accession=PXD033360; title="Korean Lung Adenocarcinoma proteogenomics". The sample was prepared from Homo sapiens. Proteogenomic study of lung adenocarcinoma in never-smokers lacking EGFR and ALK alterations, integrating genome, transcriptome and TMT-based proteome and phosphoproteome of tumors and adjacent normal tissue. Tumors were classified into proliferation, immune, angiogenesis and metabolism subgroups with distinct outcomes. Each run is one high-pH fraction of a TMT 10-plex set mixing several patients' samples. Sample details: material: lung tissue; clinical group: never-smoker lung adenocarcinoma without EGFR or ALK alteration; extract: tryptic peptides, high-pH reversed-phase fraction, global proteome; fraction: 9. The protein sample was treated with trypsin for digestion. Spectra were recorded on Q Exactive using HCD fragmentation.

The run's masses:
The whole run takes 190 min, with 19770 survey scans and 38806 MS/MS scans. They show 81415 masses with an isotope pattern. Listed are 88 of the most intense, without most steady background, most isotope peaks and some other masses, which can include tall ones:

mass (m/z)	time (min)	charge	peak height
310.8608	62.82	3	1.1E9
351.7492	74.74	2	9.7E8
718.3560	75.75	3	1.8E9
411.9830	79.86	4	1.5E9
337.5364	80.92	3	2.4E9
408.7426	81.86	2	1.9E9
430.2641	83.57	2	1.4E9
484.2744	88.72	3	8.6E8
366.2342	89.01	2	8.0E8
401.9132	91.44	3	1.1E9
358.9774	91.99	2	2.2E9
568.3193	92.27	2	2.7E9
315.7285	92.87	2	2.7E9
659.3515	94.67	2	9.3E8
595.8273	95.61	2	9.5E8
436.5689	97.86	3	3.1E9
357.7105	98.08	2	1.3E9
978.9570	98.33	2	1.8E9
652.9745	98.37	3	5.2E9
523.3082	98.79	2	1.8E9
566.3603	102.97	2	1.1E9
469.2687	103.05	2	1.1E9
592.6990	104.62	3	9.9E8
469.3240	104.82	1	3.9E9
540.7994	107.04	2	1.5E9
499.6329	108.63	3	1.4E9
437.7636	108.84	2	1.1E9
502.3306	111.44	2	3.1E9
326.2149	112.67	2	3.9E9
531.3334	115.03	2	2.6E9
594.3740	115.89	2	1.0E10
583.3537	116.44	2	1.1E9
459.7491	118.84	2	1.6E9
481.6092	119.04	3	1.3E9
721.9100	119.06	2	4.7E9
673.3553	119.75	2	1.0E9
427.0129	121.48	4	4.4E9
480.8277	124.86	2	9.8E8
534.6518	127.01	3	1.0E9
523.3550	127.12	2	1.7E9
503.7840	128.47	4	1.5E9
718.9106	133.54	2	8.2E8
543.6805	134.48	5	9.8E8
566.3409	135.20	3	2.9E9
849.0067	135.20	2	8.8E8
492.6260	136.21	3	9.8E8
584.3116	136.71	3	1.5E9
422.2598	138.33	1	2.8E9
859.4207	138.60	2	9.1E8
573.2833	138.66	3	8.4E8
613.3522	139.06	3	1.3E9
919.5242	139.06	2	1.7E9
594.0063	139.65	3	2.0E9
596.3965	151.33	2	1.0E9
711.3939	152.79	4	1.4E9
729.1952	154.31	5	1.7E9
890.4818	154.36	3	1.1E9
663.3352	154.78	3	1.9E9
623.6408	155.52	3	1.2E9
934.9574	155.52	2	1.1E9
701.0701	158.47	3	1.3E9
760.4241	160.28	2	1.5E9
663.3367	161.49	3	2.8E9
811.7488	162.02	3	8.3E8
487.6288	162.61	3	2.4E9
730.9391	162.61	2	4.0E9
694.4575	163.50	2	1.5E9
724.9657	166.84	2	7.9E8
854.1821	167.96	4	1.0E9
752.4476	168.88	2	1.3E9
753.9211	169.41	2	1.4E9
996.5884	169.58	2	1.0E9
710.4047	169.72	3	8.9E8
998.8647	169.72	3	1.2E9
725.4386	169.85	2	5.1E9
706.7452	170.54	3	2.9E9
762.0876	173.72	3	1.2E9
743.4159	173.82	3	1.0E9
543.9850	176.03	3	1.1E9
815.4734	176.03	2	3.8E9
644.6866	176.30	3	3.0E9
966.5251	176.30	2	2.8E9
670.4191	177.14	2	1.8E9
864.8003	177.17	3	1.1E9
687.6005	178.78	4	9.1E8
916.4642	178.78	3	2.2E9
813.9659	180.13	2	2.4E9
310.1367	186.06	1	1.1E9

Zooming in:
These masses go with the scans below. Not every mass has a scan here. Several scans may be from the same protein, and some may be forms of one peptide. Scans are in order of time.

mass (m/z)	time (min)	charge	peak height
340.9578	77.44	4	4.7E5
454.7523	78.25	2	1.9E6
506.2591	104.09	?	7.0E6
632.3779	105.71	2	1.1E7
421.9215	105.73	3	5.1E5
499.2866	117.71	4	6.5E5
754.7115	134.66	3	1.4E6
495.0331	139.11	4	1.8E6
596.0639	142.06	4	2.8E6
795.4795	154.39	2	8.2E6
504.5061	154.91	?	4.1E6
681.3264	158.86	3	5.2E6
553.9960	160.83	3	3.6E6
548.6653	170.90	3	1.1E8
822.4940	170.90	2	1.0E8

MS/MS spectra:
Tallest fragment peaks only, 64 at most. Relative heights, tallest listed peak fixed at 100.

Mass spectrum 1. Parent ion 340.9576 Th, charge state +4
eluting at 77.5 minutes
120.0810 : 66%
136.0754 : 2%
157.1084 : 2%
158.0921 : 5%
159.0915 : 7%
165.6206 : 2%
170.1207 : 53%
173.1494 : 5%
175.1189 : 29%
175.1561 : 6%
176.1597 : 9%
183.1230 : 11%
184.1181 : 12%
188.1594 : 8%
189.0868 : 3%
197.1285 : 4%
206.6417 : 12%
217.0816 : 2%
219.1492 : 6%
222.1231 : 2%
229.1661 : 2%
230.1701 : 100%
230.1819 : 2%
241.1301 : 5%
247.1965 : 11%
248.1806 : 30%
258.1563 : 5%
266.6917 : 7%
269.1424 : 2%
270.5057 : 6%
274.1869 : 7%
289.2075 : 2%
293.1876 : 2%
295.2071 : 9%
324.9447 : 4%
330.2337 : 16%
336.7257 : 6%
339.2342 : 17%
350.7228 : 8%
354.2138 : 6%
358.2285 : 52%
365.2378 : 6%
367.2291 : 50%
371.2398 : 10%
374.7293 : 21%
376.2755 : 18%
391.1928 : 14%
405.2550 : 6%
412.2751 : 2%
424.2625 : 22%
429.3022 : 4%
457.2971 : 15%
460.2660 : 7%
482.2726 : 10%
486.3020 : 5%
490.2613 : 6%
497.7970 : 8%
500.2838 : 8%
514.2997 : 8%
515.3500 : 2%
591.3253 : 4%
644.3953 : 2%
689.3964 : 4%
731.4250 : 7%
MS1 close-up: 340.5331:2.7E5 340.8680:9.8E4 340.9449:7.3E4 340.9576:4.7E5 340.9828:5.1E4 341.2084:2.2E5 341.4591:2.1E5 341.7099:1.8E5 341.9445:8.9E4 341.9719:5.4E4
Assigned peaks: 376.2755 = y1, 266.6917 = y2²⁺, 374.7293 = y4²⁺, 424.2625 = y5²⁺, 497.7970 = y6²⁺, 367.2291 = b1, 184.1181 = b1²⁺, 514.2997 = b2, 515.3500 = y2-NH3, 644.3953 = y3-NH3, 731.4250 = y4-NH3, 339.2342 = a1, 486.3020 = a2, 120.0810 = immonium F, 230.1701 = tag ion
Ranked matches:
  (tmt)-HFVSERK(tmt) [99%]
Source protein: SPATS2-like protein (SPATS2L, Q9NUQ6) (or a close relative)

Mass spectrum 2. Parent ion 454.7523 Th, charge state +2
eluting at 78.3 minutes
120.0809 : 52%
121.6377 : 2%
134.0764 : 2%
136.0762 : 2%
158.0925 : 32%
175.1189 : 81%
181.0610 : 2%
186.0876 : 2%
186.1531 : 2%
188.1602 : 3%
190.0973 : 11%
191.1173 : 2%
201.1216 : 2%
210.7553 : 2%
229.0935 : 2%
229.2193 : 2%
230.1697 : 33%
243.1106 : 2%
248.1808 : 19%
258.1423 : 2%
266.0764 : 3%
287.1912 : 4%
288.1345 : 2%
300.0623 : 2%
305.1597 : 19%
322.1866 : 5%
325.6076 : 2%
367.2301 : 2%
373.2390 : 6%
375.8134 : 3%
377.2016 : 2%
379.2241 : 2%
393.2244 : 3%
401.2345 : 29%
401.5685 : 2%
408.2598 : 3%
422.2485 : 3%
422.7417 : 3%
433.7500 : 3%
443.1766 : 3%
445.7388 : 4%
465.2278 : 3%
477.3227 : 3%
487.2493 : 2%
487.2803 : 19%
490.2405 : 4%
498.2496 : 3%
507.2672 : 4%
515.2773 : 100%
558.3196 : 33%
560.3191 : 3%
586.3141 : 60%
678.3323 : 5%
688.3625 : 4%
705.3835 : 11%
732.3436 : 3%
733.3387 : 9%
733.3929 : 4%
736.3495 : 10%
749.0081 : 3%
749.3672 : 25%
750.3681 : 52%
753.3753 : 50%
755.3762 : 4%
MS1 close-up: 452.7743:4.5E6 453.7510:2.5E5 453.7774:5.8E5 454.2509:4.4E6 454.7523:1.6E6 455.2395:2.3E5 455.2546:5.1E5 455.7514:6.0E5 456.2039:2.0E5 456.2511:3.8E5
Assigned peaks: no ion series assigned
Ranked matches: unidentified

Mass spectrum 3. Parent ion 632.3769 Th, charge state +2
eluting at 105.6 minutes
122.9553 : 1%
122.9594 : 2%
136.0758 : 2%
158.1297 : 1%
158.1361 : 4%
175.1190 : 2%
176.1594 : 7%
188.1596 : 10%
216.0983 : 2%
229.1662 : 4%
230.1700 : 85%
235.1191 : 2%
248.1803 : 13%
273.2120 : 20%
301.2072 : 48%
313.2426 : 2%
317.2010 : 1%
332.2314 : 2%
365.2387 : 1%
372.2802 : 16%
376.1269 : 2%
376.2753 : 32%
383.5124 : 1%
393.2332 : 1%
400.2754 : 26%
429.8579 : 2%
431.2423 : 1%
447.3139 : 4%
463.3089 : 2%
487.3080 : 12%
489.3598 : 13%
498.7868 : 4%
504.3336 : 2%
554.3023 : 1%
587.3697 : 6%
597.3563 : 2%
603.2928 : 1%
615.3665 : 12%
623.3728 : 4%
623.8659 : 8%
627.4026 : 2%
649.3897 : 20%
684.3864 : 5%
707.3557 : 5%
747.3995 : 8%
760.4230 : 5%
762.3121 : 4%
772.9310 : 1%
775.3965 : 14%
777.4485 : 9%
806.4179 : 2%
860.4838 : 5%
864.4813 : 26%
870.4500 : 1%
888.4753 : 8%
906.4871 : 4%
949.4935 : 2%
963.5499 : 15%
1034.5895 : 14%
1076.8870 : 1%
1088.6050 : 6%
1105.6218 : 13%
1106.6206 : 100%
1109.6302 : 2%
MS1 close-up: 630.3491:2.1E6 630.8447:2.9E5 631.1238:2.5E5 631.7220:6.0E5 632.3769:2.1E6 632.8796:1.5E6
Assigned peaks: 376.2753 = y1, 489.3598 = y2, 649.3897 = y3, 777.4485 = y4, 864.4813 = y5, 963.5499 = y6, 301.2072 = b1, 400.2754 = b2, 487.3080 = b3, 615.3665 = b4, 775.3965 = b5, 888.4753 = b6, 760.4230 = y4-NH3, 597.3563 = b4-H2O, 273.2120 = a1, 372.2802 = a2, 587.3697 = a4, 747.3995 = a5, 860.4838 = a6, 623.3728 = precursor-H2O²⁺, 623.8659 = precursor-NH3²⁺, 216.0983 = internal SQ, 376.1269 = internal SQC(cam), 230.1700 = tag ion
Ranked matches:
  (tmt)-AVSQC(cam)LK(tmt) [99%]
Source protein: Isoform 2 of V-set and immunoglobulin domain-containing protein 1 (VSIG1, Q86XK7-2)

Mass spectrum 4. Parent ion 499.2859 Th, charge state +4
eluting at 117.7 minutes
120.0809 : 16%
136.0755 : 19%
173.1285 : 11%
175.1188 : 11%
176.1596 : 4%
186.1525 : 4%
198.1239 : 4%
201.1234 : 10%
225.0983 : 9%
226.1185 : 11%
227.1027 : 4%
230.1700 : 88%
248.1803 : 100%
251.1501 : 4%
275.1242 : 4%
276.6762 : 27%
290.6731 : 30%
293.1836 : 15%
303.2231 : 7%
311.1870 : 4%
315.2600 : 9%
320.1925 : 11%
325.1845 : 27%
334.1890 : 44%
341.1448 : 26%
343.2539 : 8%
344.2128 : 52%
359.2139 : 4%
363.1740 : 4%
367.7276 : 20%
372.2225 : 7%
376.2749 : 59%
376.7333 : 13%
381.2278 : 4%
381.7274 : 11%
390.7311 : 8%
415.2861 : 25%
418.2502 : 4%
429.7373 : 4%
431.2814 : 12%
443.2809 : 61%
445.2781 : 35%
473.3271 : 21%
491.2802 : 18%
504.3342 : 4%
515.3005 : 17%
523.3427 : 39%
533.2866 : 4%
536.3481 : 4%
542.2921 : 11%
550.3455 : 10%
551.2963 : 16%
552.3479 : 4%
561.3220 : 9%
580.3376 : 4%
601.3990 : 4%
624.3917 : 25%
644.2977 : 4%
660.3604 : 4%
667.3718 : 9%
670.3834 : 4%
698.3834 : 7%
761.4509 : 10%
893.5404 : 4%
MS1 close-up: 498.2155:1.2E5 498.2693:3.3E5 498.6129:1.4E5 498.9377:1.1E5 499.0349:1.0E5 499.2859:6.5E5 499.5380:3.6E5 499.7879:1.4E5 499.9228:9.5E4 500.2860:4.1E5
Assigned peaks: 376.2749 = y1, 523.3427 = y2, 624.3917 = y3, 761.4509 = y4, 381.2278 = y4²⁺, 551.2963 = y7²⁺, 344.2128 = b1, 443.2809 = b2, 580.3376 = b3, 290.6731 = b3²⁺, 667.3718 = b4, 334.1890 = b4²⁺, 390.7311 = b5²⁺, 893.5404 = b6, 372.2225 = y4-H2O²⁺, 429.7373 = y5-H2O²⁺, 542.2921 = y7-H2O²⁺, 325.1845 = b4-H2O²⁺, 381.7274 = b5-H2O²⁺, 415.2861 = a2, 552.3479 = a3, 173.1285 = internal SI-CO, 198.1239 = internal PQ-CO, 201.1234 = internal SI, 225.0983 = internal HS, 226.1185 = internal PQ, 341.1448 = internal PQD, 120.0809 = immonium F, 230.1700 = tag ion
Ranked matches:
  (tmt)-NVHSILPQDHTFK(tmt) [99%]
Source protein: MAM domain-containing protein 2 (MAMDC2, Q7Z304)

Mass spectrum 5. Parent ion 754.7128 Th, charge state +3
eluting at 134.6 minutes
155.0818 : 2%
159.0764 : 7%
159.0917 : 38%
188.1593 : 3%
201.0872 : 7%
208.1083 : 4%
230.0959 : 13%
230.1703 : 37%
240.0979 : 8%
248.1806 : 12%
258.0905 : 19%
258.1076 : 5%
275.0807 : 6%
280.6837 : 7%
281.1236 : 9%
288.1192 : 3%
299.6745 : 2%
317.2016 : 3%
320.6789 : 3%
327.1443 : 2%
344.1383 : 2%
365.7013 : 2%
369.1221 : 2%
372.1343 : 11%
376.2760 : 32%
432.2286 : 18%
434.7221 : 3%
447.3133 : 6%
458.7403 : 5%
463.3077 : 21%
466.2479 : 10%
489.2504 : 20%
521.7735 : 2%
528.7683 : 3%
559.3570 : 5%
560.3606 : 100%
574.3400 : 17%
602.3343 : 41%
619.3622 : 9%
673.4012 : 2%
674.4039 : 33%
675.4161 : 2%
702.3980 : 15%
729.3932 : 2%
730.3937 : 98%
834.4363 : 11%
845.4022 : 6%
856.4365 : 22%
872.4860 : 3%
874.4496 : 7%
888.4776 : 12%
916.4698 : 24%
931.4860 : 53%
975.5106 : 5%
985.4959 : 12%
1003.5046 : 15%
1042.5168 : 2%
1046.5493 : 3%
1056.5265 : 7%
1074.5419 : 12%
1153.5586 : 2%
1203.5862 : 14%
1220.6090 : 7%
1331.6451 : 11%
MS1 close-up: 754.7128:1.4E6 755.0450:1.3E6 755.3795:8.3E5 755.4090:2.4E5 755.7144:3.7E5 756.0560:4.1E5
Assigned peaks: 376.2760 = y1, 463.3077 = y2, 560.3606 = y3, 280.6837 = y3²⁺, 674.4039 = y4, 834.4363 = y5, 931.4860 = y6, 466.2479 = y6²⁺, 317.2016 = b1, 432.2286 = b2, 489.2504 = b3, 602.3343 = b4, 730.3937 = b5, 916.4698 = b6, 1003.5046 = b7, 1074.5419 = b8, 1203.5862 = b9, 1331.6451 = b10, 1042.5168 = y7-NH3, 985.4959 = b7-H2O, 1056.5265 = b8-H2O, 574.3400 = a4, 702.3980 = a5, 888.4776 = a6, 975.5106 = a7, 1046.5493 = a8, 159.0764 = internal SA, 201.0872 = internal AE, 230.0959 = internal PC(cam)-CO, 240.0979 = internal EQ-H2O, 258.0905 = internal PC(cam), 258.1076 = internal EQ, 275.0807 = internal C(cam)N, 288.1192 = internal SAE, 372.1343 = internal PC(cam)N, 159.0917 = immonium W, 230.1703 = tag ion
Ranked matches:
  (tmt)-SDGLQWSAEQPC(cam)NPSK(tmt) [99%]
Source protein: SPATS2-like protein (SPATS2L, Q9NUQ6)

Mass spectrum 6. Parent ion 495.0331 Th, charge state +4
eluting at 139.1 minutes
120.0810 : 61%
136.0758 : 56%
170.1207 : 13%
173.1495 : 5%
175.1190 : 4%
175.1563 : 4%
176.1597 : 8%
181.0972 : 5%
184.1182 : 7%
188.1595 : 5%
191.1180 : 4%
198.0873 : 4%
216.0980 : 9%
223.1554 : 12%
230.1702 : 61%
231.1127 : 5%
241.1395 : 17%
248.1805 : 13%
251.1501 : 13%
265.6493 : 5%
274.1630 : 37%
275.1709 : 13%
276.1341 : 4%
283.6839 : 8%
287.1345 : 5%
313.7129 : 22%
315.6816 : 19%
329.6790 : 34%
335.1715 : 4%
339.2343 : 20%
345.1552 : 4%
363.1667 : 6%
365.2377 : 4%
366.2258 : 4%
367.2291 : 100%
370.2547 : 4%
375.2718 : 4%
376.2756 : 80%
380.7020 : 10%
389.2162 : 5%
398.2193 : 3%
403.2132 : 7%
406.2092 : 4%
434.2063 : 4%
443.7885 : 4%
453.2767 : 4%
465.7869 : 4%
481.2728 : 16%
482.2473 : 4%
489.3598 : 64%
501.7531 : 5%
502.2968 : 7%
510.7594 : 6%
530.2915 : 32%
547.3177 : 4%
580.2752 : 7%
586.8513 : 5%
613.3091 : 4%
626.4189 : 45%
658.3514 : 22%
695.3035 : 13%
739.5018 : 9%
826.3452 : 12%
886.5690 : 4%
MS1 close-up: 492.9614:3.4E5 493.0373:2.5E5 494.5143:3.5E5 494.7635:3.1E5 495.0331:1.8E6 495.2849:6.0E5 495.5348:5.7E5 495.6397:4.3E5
Assigned peaks: 376.2756 = y1, 489.3598 = y2, 626.4189 = y3, 313.7129 = y3²⁺, 739.5018 = y4, 370.2547 = y4²⁺, 886.5690 = y5, 443.7885 = y5²⁺, 586.8513 = y9²⁺, 367.2291 = b1, 184.1182 = b1²⁺, 530.2915 = b2, 265.6493 = b2²⁺, 658.3514 = b3, 329.6790 = b3²⁺, 403.2132 = b4²⁺, 482.2473 = b6²⁺, 510.7594 = b7²⁺, 501.7531 = b7-H2O²⁺, 339.2343 = a1, 502.2968 = a2, 198.0873 = internal ASG-H2O, 216.0980 = internal ASG, 223.1554 = internal LH-CO, 251.1501 = internal LH, 276.1341 = internal QF, 287.1345 = internal ASGA, 363.1667 = internal FASG, 389.2162 = internal GAFL, 398.2193 = internal FLH, 434.2063 = internal QFAS, 120.0810 = immonium F, 136.0758 = immonium Y, 230.1702 = tag ion
Ranked matches:
  (tmt)-HYQFASGAFLHIK(tmt) [99%]
Source protein: Programmed cell death 6-interacting protein (PDCD6IP, Q8WUM4)

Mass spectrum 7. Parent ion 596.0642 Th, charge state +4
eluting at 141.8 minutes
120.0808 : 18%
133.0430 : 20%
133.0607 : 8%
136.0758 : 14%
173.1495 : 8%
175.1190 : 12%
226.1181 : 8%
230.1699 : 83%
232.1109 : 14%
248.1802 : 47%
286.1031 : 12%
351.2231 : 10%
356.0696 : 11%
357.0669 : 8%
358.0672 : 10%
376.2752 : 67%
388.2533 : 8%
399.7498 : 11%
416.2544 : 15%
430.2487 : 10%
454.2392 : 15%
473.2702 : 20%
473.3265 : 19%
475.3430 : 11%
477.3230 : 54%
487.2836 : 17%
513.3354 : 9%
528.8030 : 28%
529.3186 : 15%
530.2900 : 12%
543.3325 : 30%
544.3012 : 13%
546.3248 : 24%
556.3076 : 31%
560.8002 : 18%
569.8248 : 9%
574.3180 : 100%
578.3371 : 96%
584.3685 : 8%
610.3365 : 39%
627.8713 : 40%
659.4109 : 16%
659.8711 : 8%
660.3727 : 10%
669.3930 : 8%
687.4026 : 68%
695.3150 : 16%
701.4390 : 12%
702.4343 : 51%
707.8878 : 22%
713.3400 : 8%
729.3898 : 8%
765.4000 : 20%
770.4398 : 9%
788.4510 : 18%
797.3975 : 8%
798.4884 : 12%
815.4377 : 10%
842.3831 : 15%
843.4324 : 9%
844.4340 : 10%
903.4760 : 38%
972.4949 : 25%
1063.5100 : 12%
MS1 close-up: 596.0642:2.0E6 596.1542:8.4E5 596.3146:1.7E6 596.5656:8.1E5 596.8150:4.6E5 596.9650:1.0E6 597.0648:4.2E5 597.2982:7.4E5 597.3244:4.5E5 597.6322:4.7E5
Assigned peaks: 376.2752 = y1, 477.3230 = y2, 702.4343 = y4, 487.2836 = y6²⁺, 560.8002 = y7²⁺, 610.3365 = y8²⁺, 659.8711 = y9²⁺, 797.3975 = y11²⁺, 473.2702 = b2, 574.3180 = b3, 687.4026 = b4, 788.4510 = b5, 903.4760 = b6, 1063.5100 = b7, 528.8030 = y7-CH4SO²⁺, 578.3371 = y8-CH4SO²⁺, 627.8713 = y9-CH4SO²⁺, 765.4000 = y11-CH4SO²⁺, 556.3076 = b3-H2O, 669.3930 = b4-H2O, 770.4398 = b5-H2O, 388.2533 = a1, 546.3248 = a3, 659.4109 = a4, 226.1181 = internal PQ, 133.0430 = immonium C(cam), 230.1699 = tag ion, 660.3727 = y9²⁺ iso1
Ranked matches:
  (tmt)-WGTLTDC(cam)VVM(ox)RDPQTK(tmt) [99%]
Source protein: Heterogeneous nuclear ribonucleoprotein A3 (HNRNPA3, P51991)

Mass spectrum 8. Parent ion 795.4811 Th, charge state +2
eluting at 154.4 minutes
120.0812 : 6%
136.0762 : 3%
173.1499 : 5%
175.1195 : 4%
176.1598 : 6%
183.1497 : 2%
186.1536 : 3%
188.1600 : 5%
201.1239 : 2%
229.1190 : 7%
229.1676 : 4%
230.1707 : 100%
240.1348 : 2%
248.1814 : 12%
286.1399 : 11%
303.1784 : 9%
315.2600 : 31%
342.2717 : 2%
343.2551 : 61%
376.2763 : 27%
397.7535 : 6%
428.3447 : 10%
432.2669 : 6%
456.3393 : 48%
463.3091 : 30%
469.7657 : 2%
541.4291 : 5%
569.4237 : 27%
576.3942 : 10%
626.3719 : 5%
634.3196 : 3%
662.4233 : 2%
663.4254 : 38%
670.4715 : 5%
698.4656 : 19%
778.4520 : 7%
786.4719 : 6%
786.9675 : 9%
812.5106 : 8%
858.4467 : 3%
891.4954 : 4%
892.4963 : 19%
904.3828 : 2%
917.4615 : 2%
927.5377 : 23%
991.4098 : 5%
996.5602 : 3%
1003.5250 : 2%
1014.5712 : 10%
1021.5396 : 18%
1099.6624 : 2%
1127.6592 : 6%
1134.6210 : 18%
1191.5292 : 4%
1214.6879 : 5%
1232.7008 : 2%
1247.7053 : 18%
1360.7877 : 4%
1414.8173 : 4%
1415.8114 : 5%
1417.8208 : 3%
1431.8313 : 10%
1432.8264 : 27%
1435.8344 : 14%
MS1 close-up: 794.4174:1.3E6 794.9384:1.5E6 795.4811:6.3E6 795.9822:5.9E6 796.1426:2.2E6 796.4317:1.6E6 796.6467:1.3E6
Assigned peaks: 376.2763 = y1, 463.3091 = y2, 576.3942 = y3, 663.4254 = y4, 778.4520 = y5, 892.4963 = y6, 1021.5396 = y7, 1134.6210 = y8, 1247.7053 = y9, 343.2551 = b1, 456.3393 = b2, 569.4237 = b3, 698.4656 = b4, 812.5106 = b5, 927.5377 = b6, 1014.5712 = b7, 1127.6592 = b8, 1214.6879 = b9, 1003.5250 = y7-H2O, 996.5602 = b7-H2O, 315.2600 = a1, 428.3447 = a2, 541.4291 = a3, 670.4715 = a4, 1099.6624 = a8, 786.4719 = precursor-H2O²⁺, 786.9675 = precursor-NH3²⁺, 201.1239 = internal SL, 230.1707 = tag ion
Ranked matches:
  (tmt)-LLLENDSLSK(tmt) [99%]
Source protein: Uveal autoantigen with coiled-coil domains and ankyrin repeats (UACA, Q9BZF9)

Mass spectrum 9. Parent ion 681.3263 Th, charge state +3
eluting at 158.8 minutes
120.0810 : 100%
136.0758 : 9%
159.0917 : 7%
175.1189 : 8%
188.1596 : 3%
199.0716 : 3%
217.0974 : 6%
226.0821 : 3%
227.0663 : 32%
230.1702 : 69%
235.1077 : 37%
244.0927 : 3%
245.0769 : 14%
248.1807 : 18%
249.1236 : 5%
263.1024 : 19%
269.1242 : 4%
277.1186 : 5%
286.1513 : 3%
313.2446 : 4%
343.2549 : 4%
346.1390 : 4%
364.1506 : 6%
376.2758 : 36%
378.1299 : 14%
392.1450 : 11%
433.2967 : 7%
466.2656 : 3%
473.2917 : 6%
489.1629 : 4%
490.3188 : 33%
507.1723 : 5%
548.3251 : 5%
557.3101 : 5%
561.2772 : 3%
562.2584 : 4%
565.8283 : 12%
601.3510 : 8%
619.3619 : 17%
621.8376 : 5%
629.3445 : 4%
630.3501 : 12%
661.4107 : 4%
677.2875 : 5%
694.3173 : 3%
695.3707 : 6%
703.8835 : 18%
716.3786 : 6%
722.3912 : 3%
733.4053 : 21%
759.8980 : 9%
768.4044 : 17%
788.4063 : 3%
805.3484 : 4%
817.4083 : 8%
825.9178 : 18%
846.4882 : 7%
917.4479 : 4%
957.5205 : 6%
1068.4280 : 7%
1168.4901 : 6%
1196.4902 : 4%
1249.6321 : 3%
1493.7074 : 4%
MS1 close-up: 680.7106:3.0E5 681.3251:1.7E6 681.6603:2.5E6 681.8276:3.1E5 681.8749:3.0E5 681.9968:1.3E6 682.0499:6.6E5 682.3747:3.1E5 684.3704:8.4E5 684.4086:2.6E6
Assigned peaks: 376.2758 = y1, 490.3188 = y2, 619.3619 = y3, 733.4053 = y4, 846.4882 = y5, 565.8283 = y7²⁺, 630.3501 = y8²⁺, 703.8835 = y9²⁺, 768.4044 = y10²⁺, 825.9178 = y11²⁺, 245.0769 = b2, 392.1450 = b3, 507.1723 = b4, 1068.4280 = b8, 1196.4902 = b9, 473.2917 = y2-NH3, 601.3510 = y3-H2O, 716.3786 = y4-NH3, 957.5205 = y6-NH3, 557.3101 = y7-NH3²⁺, 621.8376 = y8-NH3²⁺, 695.3707 = y9-NH3²⁺, 759.8980 = y10-NH3²⁺, 817.4083 = y11-NH3²⁺, 227.0663 = b2-H2O, 489.1629 = b4-H2O, 364.1506 = a3, 1168.4901 = a9, 226.0821 = internal NE-H2O, 235.1077 = internal DF-CO, 244.0927 = internal NE, 249.1236 = internal EF-CO, 263.1024 = internal DF, 277.1186 = internal EF, 286.1513 = internal ER, 378.1299 = internal DFD, 561.2772 = internal FERQ, 562.2584 = internal EFER, 120.0810 = immonium F, 230.1702 = tag ion
Ranked matches:
  (ac)-SDFDEFERQLNENK(tmt) [99%]
Source protein: Splicing factor U2AF 65 kDa subunit (U2AF2, P26368)

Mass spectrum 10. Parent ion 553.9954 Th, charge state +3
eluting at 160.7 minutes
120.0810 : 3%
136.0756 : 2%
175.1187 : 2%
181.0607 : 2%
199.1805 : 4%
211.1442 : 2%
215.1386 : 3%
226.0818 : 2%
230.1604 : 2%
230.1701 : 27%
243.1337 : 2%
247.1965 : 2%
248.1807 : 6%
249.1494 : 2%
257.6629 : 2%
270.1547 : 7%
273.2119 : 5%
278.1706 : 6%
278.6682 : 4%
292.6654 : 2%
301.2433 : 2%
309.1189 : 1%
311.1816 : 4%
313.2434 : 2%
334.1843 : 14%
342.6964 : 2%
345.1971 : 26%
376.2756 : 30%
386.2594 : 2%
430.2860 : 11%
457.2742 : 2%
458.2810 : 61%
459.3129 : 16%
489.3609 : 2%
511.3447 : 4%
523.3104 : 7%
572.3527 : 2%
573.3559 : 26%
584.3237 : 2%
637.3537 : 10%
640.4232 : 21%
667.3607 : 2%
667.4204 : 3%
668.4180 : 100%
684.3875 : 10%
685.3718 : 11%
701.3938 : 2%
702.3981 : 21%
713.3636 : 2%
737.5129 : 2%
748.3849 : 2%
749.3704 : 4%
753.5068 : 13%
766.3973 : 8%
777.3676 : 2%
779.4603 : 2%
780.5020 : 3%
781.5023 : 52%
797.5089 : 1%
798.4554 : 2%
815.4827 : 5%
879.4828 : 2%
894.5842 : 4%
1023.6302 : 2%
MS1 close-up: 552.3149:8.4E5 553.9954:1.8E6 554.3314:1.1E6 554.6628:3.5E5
Assigned peaks: 376.2756 = y1, 523.3104 = y2, 637.3537 = y3, 766.3973 = y4, 879.4828 = y5, 345.1971 = b1, 458.2810 = b2, 668.4180 = b4, 781.5023 = b5, 894.5842 = b6, 1023.6302 = b7, 459.3129 = y2-CH4SO, 573.3559 = y3-CH4SO, 702.3981 = y4-CH4SO, 748.3849 = y4-H2O, 749.3704 = y4-NH3, 815.4827 = y5-CH4SO, 430.2860 = a2, 640.4232 = a4, 753.5068 = a5, 211.1442 = internal LP, 215.1386 = internal IE-CO, 243.1337 = internal IE, 230.1701 = tag ion
Ranked matches:
  (tmt)-DLPLLIENM(ox)K(tmt) [99%]
Source protein: Anterior gradient protein 3 (AGR3, Q8TD06)

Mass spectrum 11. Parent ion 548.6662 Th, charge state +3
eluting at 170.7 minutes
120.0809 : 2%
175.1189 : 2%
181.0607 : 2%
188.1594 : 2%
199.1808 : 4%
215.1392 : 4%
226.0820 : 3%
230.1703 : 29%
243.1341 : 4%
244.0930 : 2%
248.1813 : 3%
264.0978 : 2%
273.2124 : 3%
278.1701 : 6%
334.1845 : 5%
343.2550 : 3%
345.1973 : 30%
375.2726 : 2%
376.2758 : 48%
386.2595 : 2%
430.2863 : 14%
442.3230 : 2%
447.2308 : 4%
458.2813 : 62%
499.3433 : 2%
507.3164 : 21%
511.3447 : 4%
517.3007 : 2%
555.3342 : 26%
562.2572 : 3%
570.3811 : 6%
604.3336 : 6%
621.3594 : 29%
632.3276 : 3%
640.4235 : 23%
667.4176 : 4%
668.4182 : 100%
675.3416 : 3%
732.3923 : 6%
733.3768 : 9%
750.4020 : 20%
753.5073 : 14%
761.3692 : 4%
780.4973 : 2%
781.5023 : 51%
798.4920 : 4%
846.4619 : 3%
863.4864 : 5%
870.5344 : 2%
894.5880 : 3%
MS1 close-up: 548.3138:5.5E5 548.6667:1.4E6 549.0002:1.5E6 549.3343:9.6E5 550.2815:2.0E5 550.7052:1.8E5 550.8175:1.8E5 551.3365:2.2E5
Relative to scan 10, this peptide measures about 15.99 Da lighter. The peaks in common include that scan's b1, b2, b4, b5, b6 and y1. Shifted by that mass: scan 10's y2 to 507.3164, y3 to 621.3594, y4 to 750.4020, y5 to 863.4864.
Assigned peaks: 376.2758 = y1, 507.3164 = y2, 621.3594 = y3, 750.4020 = y4, 863.4864 = y5, 345.1973 = b1, 458.2813 = b2, 555.3342 = b3, 668.4182 = b4, 781.5023 = b5, 894.5880 = b6, 604.3336 = y3-NH3, 732.3923 = y4-H2O, 733.3768 = y4-NH3, 846.4619 = y5-NH3, 430.2863 = a2, 640.4235 = a4, 753.5073 = a5, 215.1392 = internal IE-CO, 226.0820 = internal EN-H2O, 243.1341 = internal IE, 244.0930 = internal EN, 230.1703 = tag ion
Ranked matches:
  (tmt)-DLPLLIENMK(tmt) [99%]
Source protein: Anterior gradient protein 3 (AGR3, Q8TD06)

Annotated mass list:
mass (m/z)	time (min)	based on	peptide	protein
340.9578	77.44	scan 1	(tmt)-HFVSERK(tmt)	SPATS2L (or a close relative)
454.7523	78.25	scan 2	no label	-
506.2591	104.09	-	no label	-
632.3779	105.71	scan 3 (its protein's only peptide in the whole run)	(tmt)-AVSQC(cam)LK(tmt)	VSIG1 (rests on one peptide)
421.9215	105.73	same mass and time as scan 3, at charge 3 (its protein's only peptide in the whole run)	(tmt)-AVSQC(cam)LK(tmt)	VSIG1 (rests on one peptide)
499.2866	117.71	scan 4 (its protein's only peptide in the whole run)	(tmt)-NVHSILPQDHTFK(tmt)	MAMDC2 (rests on one peptide)
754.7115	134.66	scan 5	(tmt)-SDGLQWSAEQPC(cam)NPSK(tmt)	SPATS2L
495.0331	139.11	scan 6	(tmt)-HYQFASGAFLHIK(tmt)	PDCD6IP
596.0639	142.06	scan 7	(tmt)-WGTLTDC(cam)VVM(ox)RDPQTK(tmt)	HNRNPA3
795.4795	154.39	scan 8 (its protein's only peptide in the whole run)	(tmt)-LLLENDSLSK(tmt)	UACA (rests on one peptide)
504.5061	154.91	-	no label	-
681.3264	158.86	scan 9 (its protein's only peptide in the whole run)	(ac)-SDFDEFERQLNENK(tmt)	U2AF2 (rests on one peptide)
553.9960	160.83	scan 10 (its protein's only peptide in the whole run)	(tmt)-DLPLLIENM(ox)K(tmt)	AGR3 (rests on one peptide)
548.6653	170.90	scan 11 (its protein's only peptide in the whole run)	(tmt)-DLPLLIENMK(tmt)	AGR3 (rests on one peptide)
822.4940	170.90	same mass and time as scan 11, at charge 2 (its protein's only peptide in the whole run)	(tmt)-DLPLLIENMK(tmt)	AGR3 (rests on one peptide)

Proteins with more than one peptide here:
- Scans 1 and 5: 2 peptides of SPATS2-like protein (SPATS2L, Q9NUQ6). These scans cover residues 174-189 and 320-326 of its 558 residues. 1 of the peptides could also come from a close relative.